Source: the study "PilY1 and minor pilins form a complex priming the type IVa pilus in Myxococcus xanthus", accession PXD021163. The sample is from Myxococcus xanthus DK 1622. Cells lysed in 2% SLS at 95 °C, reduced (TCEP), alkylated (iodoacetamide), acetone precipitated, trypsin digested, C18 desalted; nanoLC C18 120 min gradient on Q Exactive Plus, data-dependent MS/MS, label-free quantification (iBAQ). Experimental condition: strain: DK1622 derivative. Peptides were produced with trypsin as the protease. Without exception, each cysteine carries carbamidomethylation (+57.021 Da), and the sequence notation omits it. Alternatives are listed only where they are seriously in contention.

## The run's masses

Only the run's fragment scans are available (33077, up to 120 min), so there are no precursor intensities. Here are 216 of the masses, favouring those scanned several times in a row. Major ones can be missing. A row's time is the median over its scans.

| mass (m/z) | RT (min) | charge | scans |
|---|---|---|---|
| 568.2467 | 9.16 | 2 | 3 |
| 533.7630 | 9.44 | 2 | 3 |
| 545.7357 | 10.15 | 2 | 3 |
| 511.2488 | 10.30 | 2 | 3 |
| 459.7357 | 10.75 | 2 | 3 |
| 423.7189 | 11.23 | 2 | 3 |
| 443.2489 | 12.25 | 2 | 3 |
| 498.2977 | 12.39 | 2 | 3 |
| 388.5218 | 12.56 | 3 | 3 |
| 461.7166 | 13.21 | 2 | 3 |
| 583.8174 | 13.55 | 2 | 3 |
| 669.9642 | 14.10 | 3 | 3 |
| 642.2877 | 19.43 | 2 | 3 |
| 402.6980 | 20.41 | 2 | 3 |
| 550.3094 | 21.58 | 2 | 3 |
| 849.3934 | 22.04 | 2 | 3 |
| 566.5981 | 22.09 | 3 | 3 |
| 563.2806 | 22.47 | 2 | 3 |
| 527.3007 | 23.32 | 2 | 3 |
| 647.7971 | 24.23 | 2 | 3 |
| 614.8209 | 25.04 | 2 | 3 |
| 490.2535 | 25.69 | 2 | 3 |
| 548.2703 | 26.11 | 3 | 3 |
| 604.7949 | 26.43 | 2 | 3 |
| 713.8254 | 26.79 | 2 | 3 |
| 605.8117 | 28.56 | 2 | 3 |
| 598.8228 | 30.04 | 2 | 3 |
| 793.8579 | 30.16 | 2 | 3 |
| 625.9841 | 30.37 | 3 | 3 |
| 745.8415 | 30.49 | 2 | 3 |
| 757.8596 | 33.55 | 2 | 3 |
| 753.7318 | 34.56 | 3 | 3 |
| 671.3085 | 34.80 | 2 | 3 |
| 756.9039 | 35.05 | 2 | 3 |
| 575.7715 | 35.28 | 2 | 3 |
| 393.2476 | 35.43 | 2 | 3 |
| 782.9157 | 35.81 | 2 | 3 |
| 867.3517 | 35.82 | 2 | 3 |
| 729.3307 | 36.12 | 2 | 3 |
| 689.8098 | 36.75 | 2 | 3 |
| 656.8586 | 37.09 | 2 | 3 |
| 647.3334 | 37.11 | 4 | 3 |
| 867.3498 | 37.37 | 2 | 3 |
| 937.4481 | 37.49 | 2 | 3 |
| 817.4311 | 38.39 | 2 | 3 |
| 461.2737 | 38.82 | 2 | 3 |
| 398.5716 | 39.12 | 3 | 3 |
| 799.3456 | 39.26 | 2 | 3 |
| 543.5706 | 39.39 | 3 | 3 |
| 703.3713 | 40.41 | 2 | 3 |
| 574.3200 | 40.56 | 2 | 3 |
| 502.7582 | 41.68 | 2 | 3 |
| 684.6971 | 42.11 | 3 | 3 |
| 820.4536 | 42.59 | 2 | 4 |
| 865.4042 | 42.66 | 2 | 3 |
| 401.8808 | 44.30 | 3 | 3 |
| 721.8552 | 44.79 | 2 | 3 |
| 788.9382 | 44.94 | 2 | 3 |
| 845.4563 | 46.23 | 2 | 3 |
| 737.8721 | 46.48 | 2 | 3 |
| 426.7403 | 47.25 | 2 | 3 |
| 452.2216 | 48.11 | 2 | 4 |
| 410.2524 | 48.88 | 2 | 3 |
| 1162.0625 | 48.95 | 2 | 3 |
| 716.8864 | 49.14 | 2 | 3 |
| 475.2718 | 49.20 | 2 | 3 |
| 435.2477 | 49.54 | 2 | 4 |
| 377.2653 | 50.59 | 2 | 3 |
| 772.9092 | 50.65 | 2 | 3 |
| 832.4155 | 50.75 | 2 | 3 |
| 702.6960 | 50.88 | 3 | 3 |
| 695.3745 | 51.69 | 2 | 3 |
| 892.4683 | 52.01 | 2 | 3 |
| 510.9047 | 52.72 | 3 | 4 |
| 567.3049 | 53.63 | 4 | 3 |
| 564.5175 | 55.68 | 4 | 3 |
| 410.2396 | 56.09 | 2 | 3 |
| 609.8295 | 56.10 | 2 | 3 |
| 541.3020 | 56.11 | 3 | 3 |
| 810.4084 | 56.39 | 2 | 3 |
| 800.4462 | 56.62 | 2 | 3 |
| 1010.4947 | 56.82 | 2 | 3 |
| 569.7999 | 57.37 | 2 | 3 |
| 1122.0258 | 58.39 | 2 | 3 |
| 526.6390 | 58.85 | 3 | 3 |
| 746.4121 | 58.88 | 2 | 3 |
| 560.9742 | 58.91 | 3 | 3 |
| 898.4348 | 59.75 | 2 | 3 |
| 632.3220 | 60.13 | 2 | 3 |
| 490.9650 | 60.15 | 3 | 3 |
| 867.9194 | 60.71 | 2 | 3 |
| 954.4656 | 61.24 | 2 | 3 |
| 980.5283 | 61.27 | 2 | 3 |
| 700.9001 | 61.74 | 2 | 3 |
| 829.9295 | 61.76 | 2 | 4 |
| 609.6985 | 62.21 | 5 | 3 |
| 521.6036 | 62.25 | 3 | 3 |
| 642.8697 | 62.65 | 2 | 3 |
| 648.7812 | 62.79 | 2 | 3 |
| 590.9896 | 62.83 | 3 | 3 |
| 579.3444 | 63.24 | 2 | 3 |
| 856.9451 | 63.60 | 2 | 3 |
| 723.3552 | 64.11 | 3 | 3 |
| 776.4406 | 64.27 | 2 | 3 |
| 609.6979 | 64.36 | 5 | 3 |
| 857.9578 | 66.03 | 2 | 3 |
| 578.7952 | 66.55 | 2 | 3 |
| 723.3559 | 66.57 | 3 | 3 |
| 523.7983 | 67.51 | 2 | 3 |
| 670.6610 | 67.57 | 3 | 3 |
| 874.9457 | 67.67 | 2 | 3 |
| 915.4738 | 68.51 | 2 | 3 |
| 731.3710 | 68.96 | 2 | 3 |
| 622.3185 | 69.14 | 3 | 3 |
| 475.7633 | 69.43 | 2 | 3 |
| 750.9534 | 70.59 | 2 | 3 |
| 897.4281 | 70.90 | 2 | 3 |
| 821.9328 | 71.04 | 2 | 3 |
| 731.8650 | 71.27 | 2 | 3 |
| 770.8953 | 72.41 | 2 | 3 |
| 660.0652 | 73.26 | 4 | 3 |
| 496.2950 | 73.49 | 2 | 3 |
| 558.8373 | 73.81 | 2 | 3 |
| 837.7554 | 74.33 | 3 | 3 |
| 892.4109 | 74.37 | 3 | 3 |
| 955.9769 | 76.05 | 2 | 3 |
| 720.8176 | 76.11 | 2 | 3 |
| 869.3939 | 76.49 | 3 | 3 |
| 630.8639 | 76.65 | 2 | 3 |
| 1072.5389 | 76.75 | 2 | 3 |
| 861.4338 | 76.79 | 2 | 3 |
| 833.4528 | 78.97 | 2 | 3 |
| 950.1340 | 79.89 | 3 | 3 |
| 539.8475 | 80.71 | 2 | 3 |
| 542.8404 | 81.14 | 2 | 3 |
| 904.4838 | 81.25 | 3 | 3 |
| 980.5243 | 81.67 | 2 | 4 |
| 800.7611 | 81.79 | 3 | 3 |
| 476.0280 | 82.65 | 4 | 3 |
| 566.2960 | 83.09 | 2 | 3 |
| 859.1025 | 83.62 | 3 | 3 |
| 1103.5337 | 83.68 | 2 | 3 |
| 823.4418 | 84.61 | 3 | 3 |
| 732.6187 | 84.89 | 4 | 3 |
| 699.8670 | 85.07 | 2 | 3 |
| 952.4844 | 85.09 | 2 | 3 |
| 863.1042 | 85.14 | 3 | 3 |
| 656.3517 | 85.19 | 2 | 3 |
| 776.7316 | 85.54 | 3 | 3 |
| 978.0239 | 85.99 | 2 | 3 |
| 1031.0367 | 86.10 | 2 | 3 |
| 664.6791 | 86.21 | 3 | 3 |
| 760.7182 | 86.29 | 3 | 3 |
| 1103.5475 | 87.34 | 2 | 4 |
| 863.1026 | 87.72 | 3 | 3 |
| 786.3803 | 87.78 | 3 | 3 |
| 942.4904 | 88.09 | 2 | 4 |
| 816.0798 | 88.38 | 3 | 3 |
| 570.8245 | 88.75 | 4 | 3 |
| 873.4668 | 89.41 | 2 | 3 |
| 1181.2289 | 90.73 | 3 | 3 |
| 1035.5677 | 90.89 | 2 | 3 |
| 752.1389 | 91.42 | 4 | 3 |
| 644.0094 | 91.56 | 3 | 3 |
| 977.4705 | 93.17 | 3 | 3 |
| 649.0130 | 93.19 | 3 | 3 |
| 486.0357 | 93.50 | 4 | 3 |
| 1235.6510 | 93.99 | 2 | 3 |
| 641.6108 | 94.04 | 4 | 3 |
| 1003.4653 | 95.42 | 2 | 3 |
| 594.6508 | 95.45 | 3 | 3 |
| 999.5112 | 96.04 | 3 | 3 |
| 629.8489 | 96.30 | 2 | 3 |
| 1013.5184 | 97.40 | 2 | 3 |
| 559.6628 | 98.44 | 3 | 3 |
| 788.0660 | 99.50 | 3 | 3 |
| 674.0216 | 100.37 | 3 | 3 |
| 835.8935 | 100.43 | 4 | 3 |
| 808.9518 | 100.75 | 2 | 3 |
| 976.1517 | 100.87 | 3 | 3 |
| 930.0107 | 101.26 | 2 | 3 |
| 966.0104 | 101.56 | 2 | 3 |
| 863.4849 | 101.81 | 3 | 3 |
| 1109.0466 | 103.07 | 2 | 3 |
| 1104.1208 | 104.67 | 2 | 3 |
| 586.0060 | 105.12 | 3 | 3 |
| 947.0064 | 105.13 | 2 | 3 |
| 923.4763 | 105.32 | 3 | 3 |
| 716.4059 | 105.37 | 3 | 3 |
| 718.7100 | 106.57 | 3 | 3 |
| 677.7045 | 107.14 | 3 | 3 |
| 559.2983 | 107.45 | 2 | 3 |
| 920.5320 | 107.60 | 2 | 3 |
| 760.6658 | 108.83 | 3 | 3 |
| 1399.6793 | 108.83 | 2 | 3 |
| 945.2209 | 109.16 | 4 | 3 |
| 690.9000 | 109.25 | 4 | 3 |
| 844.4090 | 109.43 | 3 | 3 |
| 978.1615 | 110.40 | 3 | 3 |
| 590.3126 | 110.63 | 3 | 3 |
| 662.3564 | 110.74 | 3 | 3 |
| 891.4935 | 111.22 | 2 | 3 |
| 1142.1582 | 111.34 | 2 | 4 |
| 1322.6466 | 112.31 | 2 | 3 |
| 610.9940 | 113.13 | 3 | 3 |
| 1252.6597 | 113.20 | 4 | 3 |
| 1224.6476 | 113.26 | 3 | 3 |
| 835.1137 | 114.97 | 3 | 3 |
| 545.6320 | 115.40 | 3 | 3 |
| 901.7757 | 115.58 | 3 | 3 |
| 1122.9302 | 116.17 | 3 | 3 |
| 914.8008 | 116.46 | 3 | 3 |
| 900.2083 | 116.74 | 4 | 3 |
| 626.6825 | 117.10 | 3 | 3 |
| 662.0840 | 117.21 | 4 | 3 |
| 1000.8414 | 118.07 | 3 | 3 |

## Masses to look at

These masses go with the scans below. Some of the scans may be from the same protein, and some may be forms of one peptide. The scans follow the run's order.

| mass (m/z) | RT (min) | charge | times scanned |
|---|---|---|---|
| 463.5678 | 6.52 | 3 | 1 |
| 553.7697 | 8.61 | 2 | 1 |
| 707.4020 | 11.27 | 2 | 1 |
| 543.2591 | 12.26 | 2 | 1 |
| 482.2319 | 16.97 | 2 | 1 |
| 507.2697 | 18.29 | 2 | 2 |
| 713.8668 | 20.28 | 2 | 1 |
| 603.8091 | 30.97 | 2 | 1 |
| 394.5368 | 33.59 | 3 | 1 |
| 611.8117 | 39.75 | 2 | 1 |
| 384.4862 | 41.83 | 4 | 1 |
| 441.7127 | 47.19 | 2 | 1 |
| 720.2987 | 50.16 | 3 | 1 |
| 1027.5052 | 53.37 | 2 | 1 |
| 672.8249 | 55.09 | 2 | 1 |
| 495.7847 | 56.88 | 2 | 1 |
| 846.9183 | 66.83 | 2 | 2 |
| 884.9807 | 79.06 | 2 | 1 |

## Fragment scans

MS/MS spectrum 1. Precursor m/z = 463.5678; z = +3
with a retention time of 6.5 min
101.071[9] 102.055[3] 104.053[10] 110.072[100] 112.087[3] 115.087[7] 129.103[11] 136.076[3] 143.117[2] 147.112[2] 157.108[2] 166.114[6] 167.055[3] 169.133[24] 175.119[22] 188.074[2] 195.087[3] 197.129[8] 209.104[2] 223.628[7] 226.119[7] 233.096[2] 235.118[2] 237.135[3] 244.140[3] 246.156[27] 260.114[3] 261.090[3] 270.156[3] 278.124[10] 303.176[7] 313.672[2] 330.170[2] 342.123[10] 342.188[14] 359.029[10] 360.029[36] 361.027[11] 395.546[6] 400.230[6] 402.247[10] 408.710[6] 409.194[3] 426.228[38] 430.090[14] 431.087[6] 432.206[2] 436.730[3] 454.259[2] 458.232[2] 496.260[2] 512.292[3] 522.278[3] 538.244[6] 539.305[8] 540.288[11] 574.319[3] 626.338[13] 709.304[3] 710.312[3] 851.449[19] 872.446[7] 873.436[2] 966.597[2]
Suggested sequence: M[+15.9949]GHPVPQSHVQR
Posterior probability: 99%
Source protein: Tryptophan 2,3-dioxygenase (kynA, Q1CVR6)
Marked peaks:
mz,ion
101.071,imm Q
104.053,imm M
110.072,imm H
112.087,imm R-NH3
157.108,y1-H2O+
169.133,internal PV-CO
175.119,y1+
195.087,internal GH
197.129,internal PV
226.119,internal PQ
235.118,internal HP
237.135,internal HV
270.156,y4++
278.124,b3-CH4SO+
303.176,y2+
313.672,y5++
342.123,b3+
395.546,y10+++
402.247,y3+
426.228,y7++
522.278,y4-NH3+
538.244,b5+
539.305,y4+
626.338,y5+
851.449,y7+

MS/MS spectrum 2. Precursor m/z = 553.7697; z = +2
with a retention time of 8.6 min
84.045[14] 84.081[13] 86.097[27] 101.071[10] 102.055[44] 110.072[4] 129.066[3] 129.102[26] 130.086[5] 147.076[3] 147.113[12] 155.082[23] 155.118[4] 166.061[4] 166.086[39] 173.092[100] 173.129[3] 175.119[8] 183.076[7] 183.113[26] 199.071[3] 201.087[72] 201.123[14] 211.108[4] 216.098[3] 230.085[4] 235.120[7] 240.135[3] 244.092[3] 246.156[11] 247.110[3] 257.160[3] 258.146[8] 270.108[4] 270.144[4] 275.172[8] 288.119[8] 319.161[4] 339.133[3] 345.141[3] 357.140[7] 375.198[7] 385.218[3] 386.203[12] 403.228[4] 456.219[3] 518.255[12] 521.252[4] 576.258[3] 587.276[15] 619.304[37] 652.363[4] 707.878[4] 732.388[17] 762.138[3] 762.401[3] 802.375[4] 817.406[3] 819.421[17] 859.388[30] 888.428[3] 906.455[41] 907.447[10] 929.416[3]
Suggested sequence: AESSLTDQQK
Posterior probability: 99%
Source protein: Cytochrome c7-like domain-containing protein (MXAN_3023, Q1D7Z1)
Marked peaks:
mz,ion
84.045,imm E-H2O
84.081,imm K-NH3
86.097,imm L/I
101.071,imm Q
102.055,imm E
129.102,y1-H2O+
130.086,y1-NH3+
147.113,y1+
173.092,a2+
173.129,internal SL-CO
183.076,b2-H2O+
183.113,internal SL-H2O
201.087,b2+
201.123,internal SL
216.098,internal DQ-CO
244.092,internal DQ
257.160,y2-H2O+
258.146,y2-NH3+
270.108,b3-H2O+
275.172,y2+
288.119,b3+
345.141,internal TDQ
357.140,b4-H2O+
385.218,y3-H2O+
386.203,y3-NH3+
403.228,y3+
518.255,y4+
619.304,y5+
732.388,y6+
819.421,y7+
906.455,y8+

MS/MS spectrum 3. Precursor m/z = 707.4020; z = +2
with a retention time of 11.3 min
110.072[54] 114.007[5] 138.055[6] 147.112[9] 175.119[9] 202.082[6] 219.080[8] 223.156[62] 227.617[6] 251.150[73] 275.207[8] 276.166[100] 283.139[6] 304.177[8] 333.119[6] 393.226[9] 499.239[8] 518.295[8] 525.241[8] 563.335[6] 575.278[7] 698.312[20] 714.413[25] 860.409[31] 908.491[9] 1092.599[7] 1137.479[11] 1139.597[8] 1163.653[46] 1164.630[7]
Suggested sequence: HLAAIGHPVAGDKK
Posterior probability: 99%
Source protein: Pseudouridine synthase (MXAN_5912, Q1CZX4)
Marked peaks:
mz,ion
110.072,imm H
147.112,y1+
223.156,a2+
251.150,b2+
275.207,y2+
304.177,b3-H2O+
393.226,b4+
518.295,y5+
563.335,b6+
714.413,y7+
908.491,y9+
1092.599,y11+
1139.597,b12+
1163.653,y12+

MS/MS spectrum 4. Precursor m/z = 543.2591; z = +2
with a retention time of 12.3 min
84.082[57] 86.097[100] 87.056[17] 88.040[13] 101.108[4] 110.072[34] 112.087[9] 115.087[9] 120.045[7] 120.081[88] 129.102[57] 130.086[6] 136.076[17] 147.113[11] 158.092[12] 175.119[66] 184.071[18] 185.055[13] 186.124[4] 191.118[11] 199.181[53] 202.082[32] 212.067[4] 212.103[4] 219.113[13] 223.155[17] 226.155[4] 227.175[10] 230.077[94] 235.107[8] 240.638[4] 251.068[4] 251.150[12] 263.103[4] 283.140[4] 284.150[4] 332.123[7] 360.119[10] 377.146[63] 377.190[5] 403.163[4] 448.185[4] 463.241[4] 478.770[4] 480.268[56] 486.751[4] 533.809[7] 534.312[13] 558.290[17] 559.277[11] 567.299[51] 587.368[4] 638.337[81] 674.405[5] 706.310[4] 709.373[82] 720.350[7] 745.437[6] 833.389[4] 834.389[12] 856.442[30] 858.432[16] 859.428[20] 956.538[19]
Suggested sequence: NDFAASPAHR
Posterior probability: 99%
Source protein: Pseudouridine synthase (MXAN_5912, Q1CZX4)
Marked peaks:
mz,ion
87.056,a1+
88.040,imm D
110.072,imm H
112.087,imm R-NH3
120.081,imm F
158.092,y1-NH3+
175.119,y1+
191.118,internal FA-CO
202.082,a2+
212.067,b2-H2O+
219.113,internal FA
230.077,b2+
235.107,internal DF-CO
263.103,internal DF
284.150,y5++
360.119,b3-NH3+
377.146,b3+
448.185,b4+
463.241,y4-NH3+
480.268,y4+
567.299,y5+
638.337,y6+
709.373,y7+
856.442,y8+

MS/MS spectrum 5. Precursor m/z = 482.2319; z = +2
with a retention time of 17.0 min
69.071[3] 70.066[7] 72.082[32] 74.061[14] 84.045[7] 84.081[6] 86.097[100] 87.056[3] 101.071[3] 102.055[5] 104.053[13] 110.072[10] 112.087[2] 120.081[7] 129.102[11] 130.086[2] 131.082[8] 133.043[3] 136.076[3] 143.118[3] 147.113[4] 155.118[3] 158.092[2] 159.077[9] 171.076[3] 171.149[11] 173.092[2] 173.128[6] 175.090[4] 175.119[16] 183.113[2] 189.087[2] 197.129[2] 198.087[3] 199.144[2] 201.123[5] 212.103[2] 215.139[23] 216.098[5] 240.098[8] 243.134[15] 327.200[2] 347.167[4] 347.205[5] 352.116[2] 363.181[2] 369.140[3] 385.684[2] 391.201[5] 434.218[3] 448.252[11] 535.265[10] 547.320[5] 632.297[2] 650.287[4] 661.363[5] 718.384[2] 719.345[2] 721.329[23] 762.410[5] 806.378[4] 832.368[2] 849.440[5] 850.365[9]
Suggested sequence: IEADTAGMR
Posterior probability: 99%
Source protein: Pseudouridine synthase (MXAN_5912, Q1CZX4)
Marked peaks:
mz,ion
74.061,imm T
84.045,imm E-H2O
86.097,imm L/I
102.055,imm E
104.053,imm M
112.087,imm R-NH3
158.092,y1-NH3+
173.092,internal TA
175.119,y1+
215.139,a2+
243.134,b2+
363.181,y3+
434.218,y4+
535.265,y5+
650.287,y6+
721.329,y7+
832.368,y8-H2O+
850.365,y8+

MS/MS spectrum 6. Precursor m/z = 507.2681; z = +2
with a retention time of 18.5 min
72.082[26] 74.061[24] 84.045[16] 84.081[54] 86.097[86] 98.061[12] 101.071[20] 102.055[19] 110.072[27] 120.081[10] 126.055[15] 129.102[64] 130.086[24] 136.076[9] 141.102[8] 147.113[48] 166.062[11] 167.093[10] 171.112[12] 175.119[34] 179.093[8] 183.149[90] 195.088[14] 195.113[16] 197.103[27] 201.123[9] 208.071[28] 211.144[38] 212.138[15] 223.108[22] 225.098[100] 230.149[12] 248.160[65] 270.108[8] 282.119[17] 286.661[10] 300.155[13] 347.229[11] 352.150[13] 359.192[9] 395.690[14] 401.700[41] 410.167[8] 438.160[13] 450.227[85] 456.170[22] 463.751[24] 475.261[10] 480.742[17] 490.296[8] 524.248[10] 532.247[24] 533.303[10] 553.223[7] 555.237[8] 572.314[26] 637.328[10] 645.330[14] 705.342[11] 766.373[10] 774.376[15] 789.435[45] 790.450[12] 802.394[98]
Suggested sequence: SHGLELETK
Posterior probability: 99%
Source protein: Uncharacterized protein (MXAN_5046, Q1D2C2)
Marked peaks:
mz,ion
74.061,imm T
84.045,imm E-H2O
84.081,imm K-NH3
86.097,imm L/I
102.055,imm E
110.072,imm H
129.102,y1-H2O+
130.086,y1-NH3+
147.113,y1+
197.103,a2+
225.098,b2+
230.149,y2-H2O+
248.160,y2+
282.119,b3+
300.155,internal GLE
359.192,y3-H2O+
463.751,y8++
524.248,b5+
637.328,b6+
766.373,b7+
789.435,y7+

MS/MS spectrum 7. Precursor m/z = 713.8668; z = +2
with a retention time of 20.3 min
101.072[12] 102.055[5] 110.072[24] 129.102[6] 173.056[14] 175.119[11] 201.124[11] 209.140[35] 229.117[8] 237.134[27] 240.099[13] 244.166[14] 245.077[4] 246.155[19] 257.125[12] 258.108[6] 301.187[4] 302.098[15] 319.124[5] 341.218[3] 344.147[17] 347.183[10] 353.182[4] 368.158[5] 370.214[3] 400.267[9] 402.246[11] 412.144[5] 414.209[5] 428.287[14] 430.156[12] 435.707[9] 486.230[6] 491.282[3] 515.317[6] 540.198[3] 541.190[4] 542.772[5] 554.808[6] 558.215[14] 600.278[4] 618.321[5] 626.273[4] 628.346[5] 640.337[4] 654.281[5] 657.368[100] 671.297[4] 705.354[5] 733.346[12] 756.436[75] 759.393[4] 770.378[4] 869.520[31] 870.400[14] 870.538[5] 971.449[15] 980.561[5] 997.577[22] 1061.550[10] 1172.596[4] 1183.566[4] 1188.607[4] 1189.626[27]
Suggested sequence: GDEQQLVGAERPK
Posterior probability: 99%
Source protein: Pseudouridine synthase (MXAN_5912, Q1CZX4)
Marked peaks:
mz,ion
101.072,imm Q
102.055,imm E
129.102,y1-H2O+
173.056,b2+
240.099,internal EQ-H2O
244.166,y2+
245.077,internal DE
257.125,internal QQ
258.108,internal EQ
302.098,b3+
341.218,internal QLV
400.267,y3+
412.144,b4-H2O+
414.209,internal GAER
430.156,b4+
541.190,b5-NH3+
554.808,y10-NH3++
558.215,b5+
640.337,y6-NH3+
657.368,y6+
671.297,b6+
705.354,p-NH3++
756.436,y7+
869.520,y8+
980.561,y9-NH3+
997.577,y9+
1183.566,b11+
Probably mixed in: VEDLTHDTDVQR (2+), giving y1+ 175.119, b2+ 229.117, b3+ 344.147, y3+ 402.246, y5+ 618.321, y6+ 733.346, y7+ 870.400, y8+ 971.449

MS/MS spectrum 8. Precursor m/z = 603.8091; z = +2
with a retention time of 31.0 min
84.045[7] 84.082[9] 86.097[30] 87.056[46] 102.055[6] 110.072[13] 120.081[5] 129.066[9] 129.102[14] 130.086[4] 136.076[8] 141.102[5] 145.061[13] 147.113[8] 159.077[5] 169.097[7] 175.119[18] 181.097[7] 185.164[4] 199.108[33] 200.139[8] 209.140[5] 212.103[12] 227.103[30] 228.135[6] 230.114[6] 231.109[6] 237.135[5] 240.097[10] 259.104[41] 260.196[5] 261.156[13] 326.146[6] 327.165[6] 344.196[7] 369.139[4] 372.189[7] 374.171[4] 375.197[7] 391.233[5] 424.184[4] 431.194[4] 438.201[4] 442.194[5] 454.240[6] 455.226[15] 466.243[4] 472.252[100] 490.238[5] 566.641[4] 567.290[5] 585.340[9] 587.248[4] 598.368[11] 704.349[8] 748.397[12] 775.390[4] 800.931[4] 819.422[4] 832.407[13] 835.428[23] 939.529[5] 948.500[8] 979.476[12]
Suggested sequence: SGNLSYIPNNK
Posterior probability: 99%
Source protein: Uncharacterized protein (MXAN_5046, Q1D2C2)
Marked peaks:
mz,ion
84.082,imm K-NH3
86.097,imm L/I
87.056,imm N
129.102,y1-H2O+
130.086,y1-NH3+
136.076,imm Y
145.061,b2+
147.113,y1+
200.139,internal NL-CO
212.103,internal PN
228.135,internal NL
231.109,a3+
259.104,b3+
261.156,y2+
326.146,internal PNN
372.189,b4+
375.197,y3+
442.194,b5-NH3+
454.240,y4-H2O+
455.226,y4-NH3+
466.243,y8-NH3++
472.252,y4+
585.340,y5+
748.397,y6+
835.428,y7+

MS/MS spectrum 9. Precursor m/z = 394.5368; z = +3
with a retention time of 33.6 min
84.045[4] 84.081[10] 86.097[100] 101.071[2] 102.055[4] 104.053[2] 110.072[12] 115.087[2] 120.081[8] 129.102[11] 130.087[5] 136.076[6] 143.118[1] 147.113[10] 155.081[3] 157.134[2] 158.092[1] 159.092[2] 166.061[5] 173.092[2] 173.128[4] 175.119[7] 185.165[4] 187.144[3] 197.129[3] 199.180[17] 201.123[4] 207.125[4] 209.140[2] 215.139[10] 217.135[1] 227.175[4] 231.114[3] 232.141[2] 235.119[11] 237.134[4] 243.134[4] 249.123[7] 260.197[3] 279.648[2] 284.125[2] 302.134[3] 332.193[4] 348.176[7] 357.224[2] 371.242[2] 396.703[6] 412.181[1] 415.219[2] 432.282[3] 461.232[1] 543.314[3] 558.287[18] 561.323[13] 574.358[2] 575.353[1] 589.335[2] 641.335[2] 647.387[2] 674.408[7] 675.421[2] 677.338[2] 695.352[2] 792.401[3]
Suggested sequence: IEFPHPEGGAK
Posterior probability: 99%
Source protein: Pseudouridine synthase (MXAN_5912, Q1CZX4)
Marked peaks:
mz,ion
84.045,imm E-H2O
84.081,imm K-NH3
86.097,imm L/I
102.055,imm E
110.072,imm H
120.081,imm F
129.102,y1-H2O+
130.087,y1-NH3+
147.113,y1+
201.123,y2-NH3+
207.125,internal PH-CO
215.139,a2+
235.119,internal PH
243.134,b2+
279.648,y6++
284.125,internal PEG
332.193,y4+
348.176,y7++
396.703,y8++
412.181,internal PEGGA
461.232,y5+
558.287,y6+
677.338,y7-H2O+
695.352,y7+
792.401,y8+

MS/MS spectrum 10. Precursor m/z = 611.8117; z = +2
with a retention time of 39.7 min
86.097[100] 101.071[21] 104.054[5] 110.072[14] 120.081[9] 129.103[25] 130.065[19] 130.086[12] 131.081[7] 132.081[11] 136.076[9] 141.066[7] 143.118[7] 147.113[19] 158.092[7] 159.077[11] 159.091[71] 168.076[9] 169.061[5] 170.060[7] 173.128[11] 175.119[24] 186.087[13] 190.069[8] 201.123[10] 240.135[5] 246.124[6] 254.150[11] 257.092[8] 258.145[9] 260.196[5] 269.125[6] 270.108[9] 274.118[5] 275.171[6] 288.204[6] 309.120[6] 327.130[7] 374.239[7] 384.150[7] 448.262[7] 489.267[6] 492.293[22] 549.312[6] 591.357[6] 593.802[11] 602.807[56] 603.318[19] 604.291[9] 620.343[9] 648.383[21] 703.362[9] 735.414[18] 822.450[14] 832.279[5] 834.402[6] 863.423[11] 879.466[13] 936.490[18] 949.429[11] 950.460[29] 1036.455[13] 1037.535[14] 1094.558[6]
Suggested sequence: QGTGGSSGVGFLR
Posterior probability: 99%
Source protein: Tryptophan 2,3-dioxygenase (kynA, Q1CVR6)
Marked peaks:
mz,ion
86.097,imm L/I
101.071,a1+
120.081,imm F
131.081,internal GT-CO
141.066,internal GT-H2O
158.092,a2+
159.077,internal GT
168.076,b2-H2O+
169.061,b2-NH3+
175.119,y1+
186.087,b2+
269.125,b3-H2O+
270.108,b3-NH3+
288.204,y2+
327.130,b4-NH3+
384.150,b5-NH3+
492.293,y4+
591.357,y5+
602.807,p-H2O++
648.383,y6+
735.414,y7+
822.450,y8+
879.466,y9+
936.490,y10+
1037.535,y11+
1094.558,y12+

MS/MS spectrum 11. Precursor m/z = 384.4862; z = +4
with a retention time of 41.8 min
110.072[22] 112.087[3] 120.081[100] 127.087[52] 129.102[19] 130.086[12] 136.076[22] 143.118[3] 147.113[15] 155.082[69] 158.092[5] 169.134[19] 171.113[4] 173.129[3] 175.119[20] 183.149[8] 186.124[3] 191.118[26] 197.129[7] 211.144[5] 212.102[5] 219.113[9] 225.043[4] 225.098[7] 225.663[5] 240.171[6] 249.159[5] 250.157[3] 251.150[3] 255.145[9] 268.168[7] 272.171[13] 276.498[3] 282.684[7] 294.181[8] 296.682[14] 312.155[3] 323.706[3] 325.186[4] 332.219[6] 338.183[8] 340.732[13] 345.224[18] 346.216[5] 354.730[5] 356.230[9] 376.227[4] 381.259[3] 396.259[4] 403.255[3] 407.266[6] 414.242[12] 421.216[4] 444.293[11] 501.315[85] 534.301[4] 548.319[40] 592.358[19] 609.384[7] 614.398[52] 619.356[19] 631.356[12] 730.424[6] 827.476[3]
Suggested sequence: KRLPNVPVSHLFK
Posterior probability: 99%
Source protein: Pseudouridine synthase (MXAN_5912, Q1CZX4)
Marked peaks:
mz,ion
110.072,imm H
112.087,imm R-NH3
120.081,imm F
129.102,y1-H2O+
130.086,y1-NH3+
147.113,y1+
276.498,y7+++
294.181,y2+
296.682,b5-NH3++
325.186,internal LPN
338.183,internal SHL
346.216,b6-NH3++
354.730,b6++
381.259,b3-NH3+
403.255,b7++
407.266,y3+
414.242,y7++
534.301,internal PVSHL
592.358,b5-NH3+
609.384,b5+
631.356,y5+
730.424,y6+
827.476,y7+

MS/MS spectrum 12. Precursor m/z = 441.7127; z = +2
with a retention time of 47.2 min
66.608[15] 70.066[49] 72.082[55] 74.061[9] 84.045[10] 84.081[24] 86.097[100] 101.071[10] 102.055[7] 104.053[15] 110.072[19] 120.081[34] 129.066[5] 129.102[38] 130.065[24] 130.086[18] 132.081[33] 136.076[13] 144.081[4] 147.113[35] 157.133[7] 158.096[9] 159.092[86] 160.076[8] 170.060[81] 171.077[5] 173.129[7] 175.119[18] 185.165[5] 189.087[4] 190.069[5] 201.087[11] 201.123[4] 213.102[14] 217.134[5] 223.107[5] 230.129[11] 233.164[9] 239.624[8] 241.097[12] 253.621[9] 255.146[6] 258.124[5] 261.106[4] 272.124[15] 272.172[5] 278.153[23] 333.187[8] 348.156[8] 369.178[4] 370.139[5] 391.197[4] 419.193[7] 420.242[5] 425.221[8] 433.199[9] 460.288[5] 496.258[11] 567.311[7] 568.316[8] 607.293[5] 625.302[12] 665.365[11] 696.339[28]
Suggested sequence: WAEAFMK
Posterior probability: 99%
Source protein: Phosphate-binding protein (pstS, Q1D323)
Marked peaks:
mz,ion
84.045,imm E-H2O
84.081,imm K-NH3
102.055,imm E
104.053,imm M
120.081,imm F
129.102,y1-H2O+
130.086,y1-NH3+
147.113,y1+
159.092,imm W
230.129,a2+
258.124,b2+
272.124,internal AEA
278.153,y2+
348.156,internal EAF
419.193,internal AEAF
425.221,y3+
433.199,p-NH3++
496.258,y4+
607.293,y5-H2O+
625.302,y5+
696.339,y6+

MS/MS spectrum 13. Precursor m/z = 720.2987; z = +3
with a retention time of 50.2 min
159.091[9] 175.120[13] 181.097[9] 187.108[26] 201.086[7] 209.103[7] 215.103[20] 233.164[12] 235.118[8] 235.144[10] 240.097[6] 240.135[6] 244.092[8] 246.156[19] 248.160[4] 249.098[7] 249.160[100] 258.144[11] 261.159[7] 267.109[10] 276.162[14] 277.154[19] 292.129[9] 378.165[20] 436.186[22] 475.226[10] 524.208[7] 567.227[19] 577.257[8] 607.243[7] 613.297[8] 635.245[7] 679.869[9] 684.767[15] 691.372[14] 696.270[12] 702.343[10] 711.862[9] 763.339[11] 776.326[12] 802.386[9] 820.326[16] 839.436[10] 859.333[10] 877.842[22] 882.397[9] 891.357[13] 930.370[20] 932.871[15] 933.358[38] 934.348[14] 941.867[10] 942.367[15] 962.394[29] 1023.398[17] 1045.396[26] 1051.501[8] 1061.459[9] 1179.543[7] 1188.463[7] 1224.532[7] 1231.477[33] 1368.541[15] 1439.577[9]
Suggested sequence: IYQDAEAHWDAYEMCEK
Posterior probability: 99%
Source protein: Tryptophan 2,3-dioxygenase (kynA, Q1CVR6)
Marked peaks:
mz,ion
159.091,imm W
201.086,internal AE
209.103,internal AH
244.092,internal QD
249.160,a2+
258.144,y2-H2O+
277.154,b2+
292.129,internal YQ
436.186,y3+
567.227,y4+
684.767,y10++
696.270,y5+
820.326,y13++
859.333,y6+
877.842,y14++
930.370,y7+
932.871,y15-H2O++
933.358,b15-H2O++
941.867,y15++
942.367,b15++
1023.398,y16++
1045.396,y8+
1231.477,y9+
1368.541,y10+
1439.577,y11+

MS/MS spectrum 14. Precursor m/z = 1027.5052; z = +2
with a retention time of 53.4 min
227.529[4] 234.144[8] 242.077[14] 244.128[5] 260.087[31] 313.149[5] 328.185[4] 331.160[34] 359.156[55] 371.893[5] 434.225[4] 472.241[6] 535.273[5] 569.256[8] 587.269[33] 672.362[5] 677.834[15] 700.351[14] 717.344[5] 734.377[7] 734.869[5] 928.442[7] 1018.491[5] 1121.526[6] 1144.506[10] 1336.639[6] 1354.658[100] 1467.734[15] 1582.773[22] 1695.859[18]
Suggested sequence: DSGVIDLPLSEHQQTAESK
Posterior probability: 99%
Source protein: Pseudouridine synthase (MXAN_5912, Q1CZX4)
Marked peaks:
mz,ion
234.144,y2+
242.077,b3-H2O+
244.128,internal SGV
260.087,b3+
328.185,internal VID
331.160,a4+
359.156,b4+
434.225,y4+
472.241,b5+
535.273,y5+
569.256,b6-H2O+
587.269,b6+
677.834,y12++
700.351,b7+
734.377,y13++
928.442,y8+
1018.491,p-H2O++
1336.639,y12-H2O+
1354.658,y12+
1467.734,y13+
1582.773,y14+
1695.859,y15+

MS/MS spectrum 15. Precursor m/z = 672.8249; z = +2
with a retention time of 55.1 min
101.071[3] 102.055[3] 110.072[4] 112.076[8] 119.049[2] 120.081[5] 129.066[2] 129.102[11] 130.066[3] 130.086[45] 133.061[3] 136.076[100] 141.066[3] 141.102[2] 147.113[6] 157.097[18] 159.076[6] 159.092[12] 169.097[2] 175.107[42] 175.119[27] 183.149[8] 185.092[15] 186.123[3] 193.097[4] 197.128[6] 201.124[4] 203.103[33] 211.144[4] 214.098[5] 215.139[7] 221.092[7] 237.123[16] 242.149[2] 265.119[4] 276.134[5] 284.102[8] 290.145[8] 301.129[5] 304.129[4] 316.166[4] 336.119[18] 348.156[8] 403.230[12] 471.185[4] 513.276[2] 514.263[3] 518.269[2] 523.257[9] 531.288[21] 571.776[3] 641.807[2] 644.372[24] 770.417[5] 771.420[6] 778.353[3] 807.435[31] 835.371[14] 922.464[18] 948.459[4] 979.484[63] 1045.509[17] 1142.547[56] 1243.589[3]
Suggested sequence: TTYGDYLQLDR
Posterior probability: 99%
Source protein: Tryptophan 2,3-dioxygenase (kynA, Q1CVR6)
Marked peaks:
mz,ion
101.071,imm Q
136.076,imm Y
175.107,a2+
175.119,y1+
185.092,b2-H2O+
193.097,internal YG-CO
203.103,b2+
221.092,internal YG
237.123,internal TY-CO
242.149,internal LQ
265.119,internal TY
290.145,y2+
336.119,internal YGD
348.156,b3-H2O+
403.230,y3+
513.276,y4-H2O+
514.263,y4-NH3+
531.288,y4+
571.776,y9++
644.372,y5+
807.435,y6+
922.464,y7+
979.484,y8+
1142.547,y9+
1243.589,y10+

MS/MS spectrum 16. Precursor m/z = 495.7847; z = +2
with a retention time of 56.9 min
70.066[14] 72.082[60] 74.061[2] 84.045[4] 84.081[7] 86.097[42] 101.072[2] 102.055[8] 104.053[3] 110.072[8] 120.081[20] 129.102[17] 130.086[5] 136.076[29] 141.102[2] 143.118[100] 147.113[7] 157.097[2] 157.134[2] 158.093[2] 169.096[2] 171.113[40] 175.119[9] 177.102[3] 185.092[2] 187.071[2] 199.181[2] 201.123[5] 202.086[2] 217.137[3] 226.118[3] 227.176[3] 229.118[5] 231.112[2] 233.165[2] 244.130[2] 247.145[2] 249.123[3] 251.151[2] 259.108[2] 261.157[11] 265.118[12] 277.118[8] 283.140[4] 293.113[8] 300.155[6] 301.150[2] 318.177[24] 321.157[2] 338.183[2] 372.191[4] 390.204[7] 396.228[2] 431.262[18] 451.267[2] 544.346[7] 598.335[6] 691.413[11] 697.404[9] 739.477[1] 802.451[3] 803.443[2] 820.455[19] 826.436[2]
Suggested sequence: AVEFLLGNK
Posterior probability: 99%
Source protein: Tryptophan 2,3-dioxygenase (kynA, Q1CVR6)
Marked peaks:
mz,ion
72.082,imm V
84.045,imm E-H2O
84.081,imm K-NH3
86.097,imm L/I
102.055,imm E
120.081,imm F
129.102,y1-H2O+
130.086,y1-NH3+
143.118,a2+
147.113,y1+
171.113,b2+
199.181,internal LL-CO
201.123,internal VE-CO
227.176,internal LL
229.118,internal VE
244.130,y2-NH3+
249.123,internal EF-CO
259.108,internal EF-H2O
261.157,y2+
277.118,internal EF
300.155,b3+
301.150,y3-NH3+
318.177,y3+
372.191,internal EFL-H2O
390.204,internal EFL
431.262,y4+
544.346,y5+
691.413,y6+
802.451,y7-H2O+
820.455,y7+

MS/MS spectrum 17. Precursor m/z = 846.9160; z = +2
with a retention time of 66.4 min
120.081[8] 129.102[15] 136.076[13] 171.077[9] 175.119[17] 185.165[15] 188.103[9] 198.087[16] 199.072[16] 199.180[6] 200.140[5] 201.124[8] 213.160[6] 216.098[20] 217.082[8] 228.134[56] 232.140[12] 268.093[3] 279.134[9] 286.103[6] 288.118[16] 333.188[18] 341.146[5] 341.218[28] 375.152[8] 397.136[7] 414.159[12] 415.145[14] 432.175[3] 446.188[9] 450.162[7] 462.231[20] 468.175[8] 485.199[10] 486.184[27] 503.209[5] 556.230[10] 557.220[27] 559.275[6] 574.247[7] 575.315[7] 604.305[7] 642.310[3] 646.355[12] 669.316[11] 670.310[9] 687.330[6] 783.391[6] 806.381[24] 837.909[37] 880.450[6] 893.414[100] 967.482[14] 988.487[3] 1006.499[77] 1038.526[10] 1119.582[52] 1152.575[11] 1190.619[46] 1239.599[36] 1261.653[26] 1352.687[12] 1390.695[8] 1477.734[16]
Suggested sequence: QSSEAALLSCAIETGR
Posterior probability: 99%
Source protein: Pseudouridine synthase (MXAN_5912, Q1CZX4)
Marked peaks:
mz,ion
175.119,y1+
188.103,a2+
198.087,b2-H2O+
199.072,b2-NH3+
201.124,internal LS
216.098,b2+
217.082,internal SE
232.140,y2+
286.103,b3-NH3+
288.118,internal SEA
333.188,y3+
375.152,internal SSEA
414.159,b4-H2O+
415.145,b4-NH3+
432.175,b4+
462.231,y4+
485.199,b5-H2O+
486.184,b5-NH3+
503.209,b5+
556.230,b6-H2O+
557.220,b6-NH3+
574.247,b6+
575.315,y5+
646.355,y6+
669.316,b7-H2O+
670.310,b7-NH3+
687.330,b7+
783.391,b8-NH3+
806.381,y7+
837.909,p-H2O++
893.414,y8+
988.487,y9-H2O+
1006.499,y9+
1119.582,y10+
1190.619,y11+
1261.653,y12+
1390.695,y13+
1477.734,y14+
Probably mixed in: INLISNASYLQETAR (2+), giving b2+ 228.134, b3+ 341.218, y5+ 604.305, y7+ 880.450, y8+ 967.482, y9+ 1038.526, y11+ 1239.599, y12+ 1352.687

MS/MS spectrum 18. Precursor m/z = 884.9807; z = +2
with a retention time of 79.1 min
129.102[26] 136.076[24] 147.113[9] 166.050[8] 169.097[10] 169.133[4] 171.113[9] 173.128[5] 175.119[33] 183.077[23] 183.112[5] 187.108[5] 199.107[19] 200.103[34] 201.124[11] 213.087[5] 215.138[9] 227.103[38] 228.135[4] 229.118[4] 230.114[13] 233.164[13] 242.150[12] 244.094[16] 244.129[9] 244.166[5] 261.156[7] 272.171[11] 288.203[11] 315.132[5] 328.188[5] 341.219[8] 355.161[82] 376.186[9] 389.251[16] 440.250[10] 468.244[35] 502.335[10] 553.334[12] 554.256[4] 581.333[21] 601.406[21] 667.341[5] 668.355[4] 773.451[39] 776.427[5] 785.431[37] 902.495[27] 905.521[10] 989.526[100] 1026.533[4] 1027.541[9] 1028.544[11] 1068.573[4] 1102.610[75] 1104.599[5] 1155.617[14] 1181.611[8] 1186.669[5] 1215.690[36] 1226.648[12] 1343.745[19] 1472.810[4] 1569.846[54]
Suggested sequence: AQPEQLLSEGDVLTIR
Posterior probability: 90%
Source protein: Pseudouridine synthase (MXAN_5912, Q1CZX4)
Marked peaks:
mz,ion
173.128,internal LS-CO
175.119,y1+
183.077,b2-NH3+
183.112,internal LS-H2O
199.107,internal PE-CO
200.103,b2+
201.124,internal LS
215.138,internal LT
227.103,internal PE
242.150,internal QL
288.203,y2+
328.188,internal DVL
355.161,internal QPE
389.251,y3+
468.244,internal PEQL
502.335,y4+
554.256,b5+
581.333,internal PEQLL
601.406,y5+
667.341,b6+
773.451,y7+
776.427,y14-H2O++
785.431,y14++
902.495,y8+
989.526,y9+
1102.610,y10+
1215.690,y11+
1343.745,y12+
1569.846,y14+

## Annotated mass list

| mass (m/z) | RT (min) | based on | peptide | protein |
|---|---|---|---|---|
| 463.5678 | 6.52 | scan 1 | M[+15.9949]GHPVPQSHVQR | kynA |
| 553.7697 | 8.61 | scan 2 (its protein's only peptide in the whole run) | AESSLTDQQK | Cytochrome c7-like domain-containing protein (Q1D7Z1) (rests on one peptide) |
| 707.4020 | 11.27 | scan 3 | HLAAIGHPVAGDKK | Pseudouridine synthase (Q1CZX4) |
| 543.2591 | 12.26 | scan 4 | NDFAASPAHR | Pseudouridine synthase (Q1CZX4) |
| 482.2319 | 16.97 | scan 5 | IEADTAGMR | Pseudouridine synthase (Q1CZX4) |
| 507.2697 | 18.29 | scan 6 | SHGLELETK | Uncharacterized protein (Q1D2C2) |
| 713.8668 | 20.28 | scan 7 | GDEQQLVGAERPK | Pseudouridine synthase (Q1CZX4) |
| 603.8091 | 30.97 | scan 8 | SGNLSYIPNNK | Uncharacterized protein (Q1D2C2) |
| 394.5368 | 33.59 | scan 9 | IEFPHPEGGAK | Pseudouridine synthase (Q1CZX4) |
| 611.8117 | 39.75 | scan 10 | QGTGGSSGVGFLR | kynA |
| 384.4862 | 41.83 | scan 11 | KRLPNVPVSHLFK | Pseudouridine synthase (Q1CZX4) |
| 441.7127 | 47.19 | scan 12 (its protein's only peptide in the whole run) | WAEAFMK | pstS (rests on one peptide) |
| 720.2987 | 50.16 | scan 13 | IYQDAEAHWDAYEMCEK | kynA |
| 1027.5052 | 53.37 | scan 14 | DSGVIDLPLSEHQQTAESK | Pseudouridine synthase (Q1CZX4) |
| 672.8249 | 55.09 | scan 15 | TTYGDYLQLDR | kynA |
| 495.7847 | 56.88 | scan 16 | AVEFLLGNK | kynA |
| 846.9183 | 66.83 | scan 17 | QSSEAALLSCAIETGR | Pseudouridine synthase (Q1CZX4) |
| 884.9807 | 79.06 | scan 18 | AQPEQLLSEGDVLTIR | Pseudouridine synthase (Q1CZX4) |

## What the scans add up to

- Scans 1, 10, 13, 15 and 16: 5 peptides of Tryptophan 2,3-dioxygenase (kynA, Q1CVR6). These scans cover residues 22-32, 133-141, 179-190, 209-225 and 252-264 of its 291 residues.
- Scans 3, 4, 5, 7, 9, 11, 14, 17 and 18: 9 peptides of Pseudouridine synthase (MXAN_5912, Q1CZX4). These scans cover residues 6-14, 21-33, 47-75, 134-143, 188-206, 225-240, 247-260 and 286-296 of its 318 residues.
- Scans 6 and 8: 2 peptides of Uncharacterized protein (MXAN_5046, Q1D2C2). These scans cover residues 34-44 and 117-125 of its 139 residues.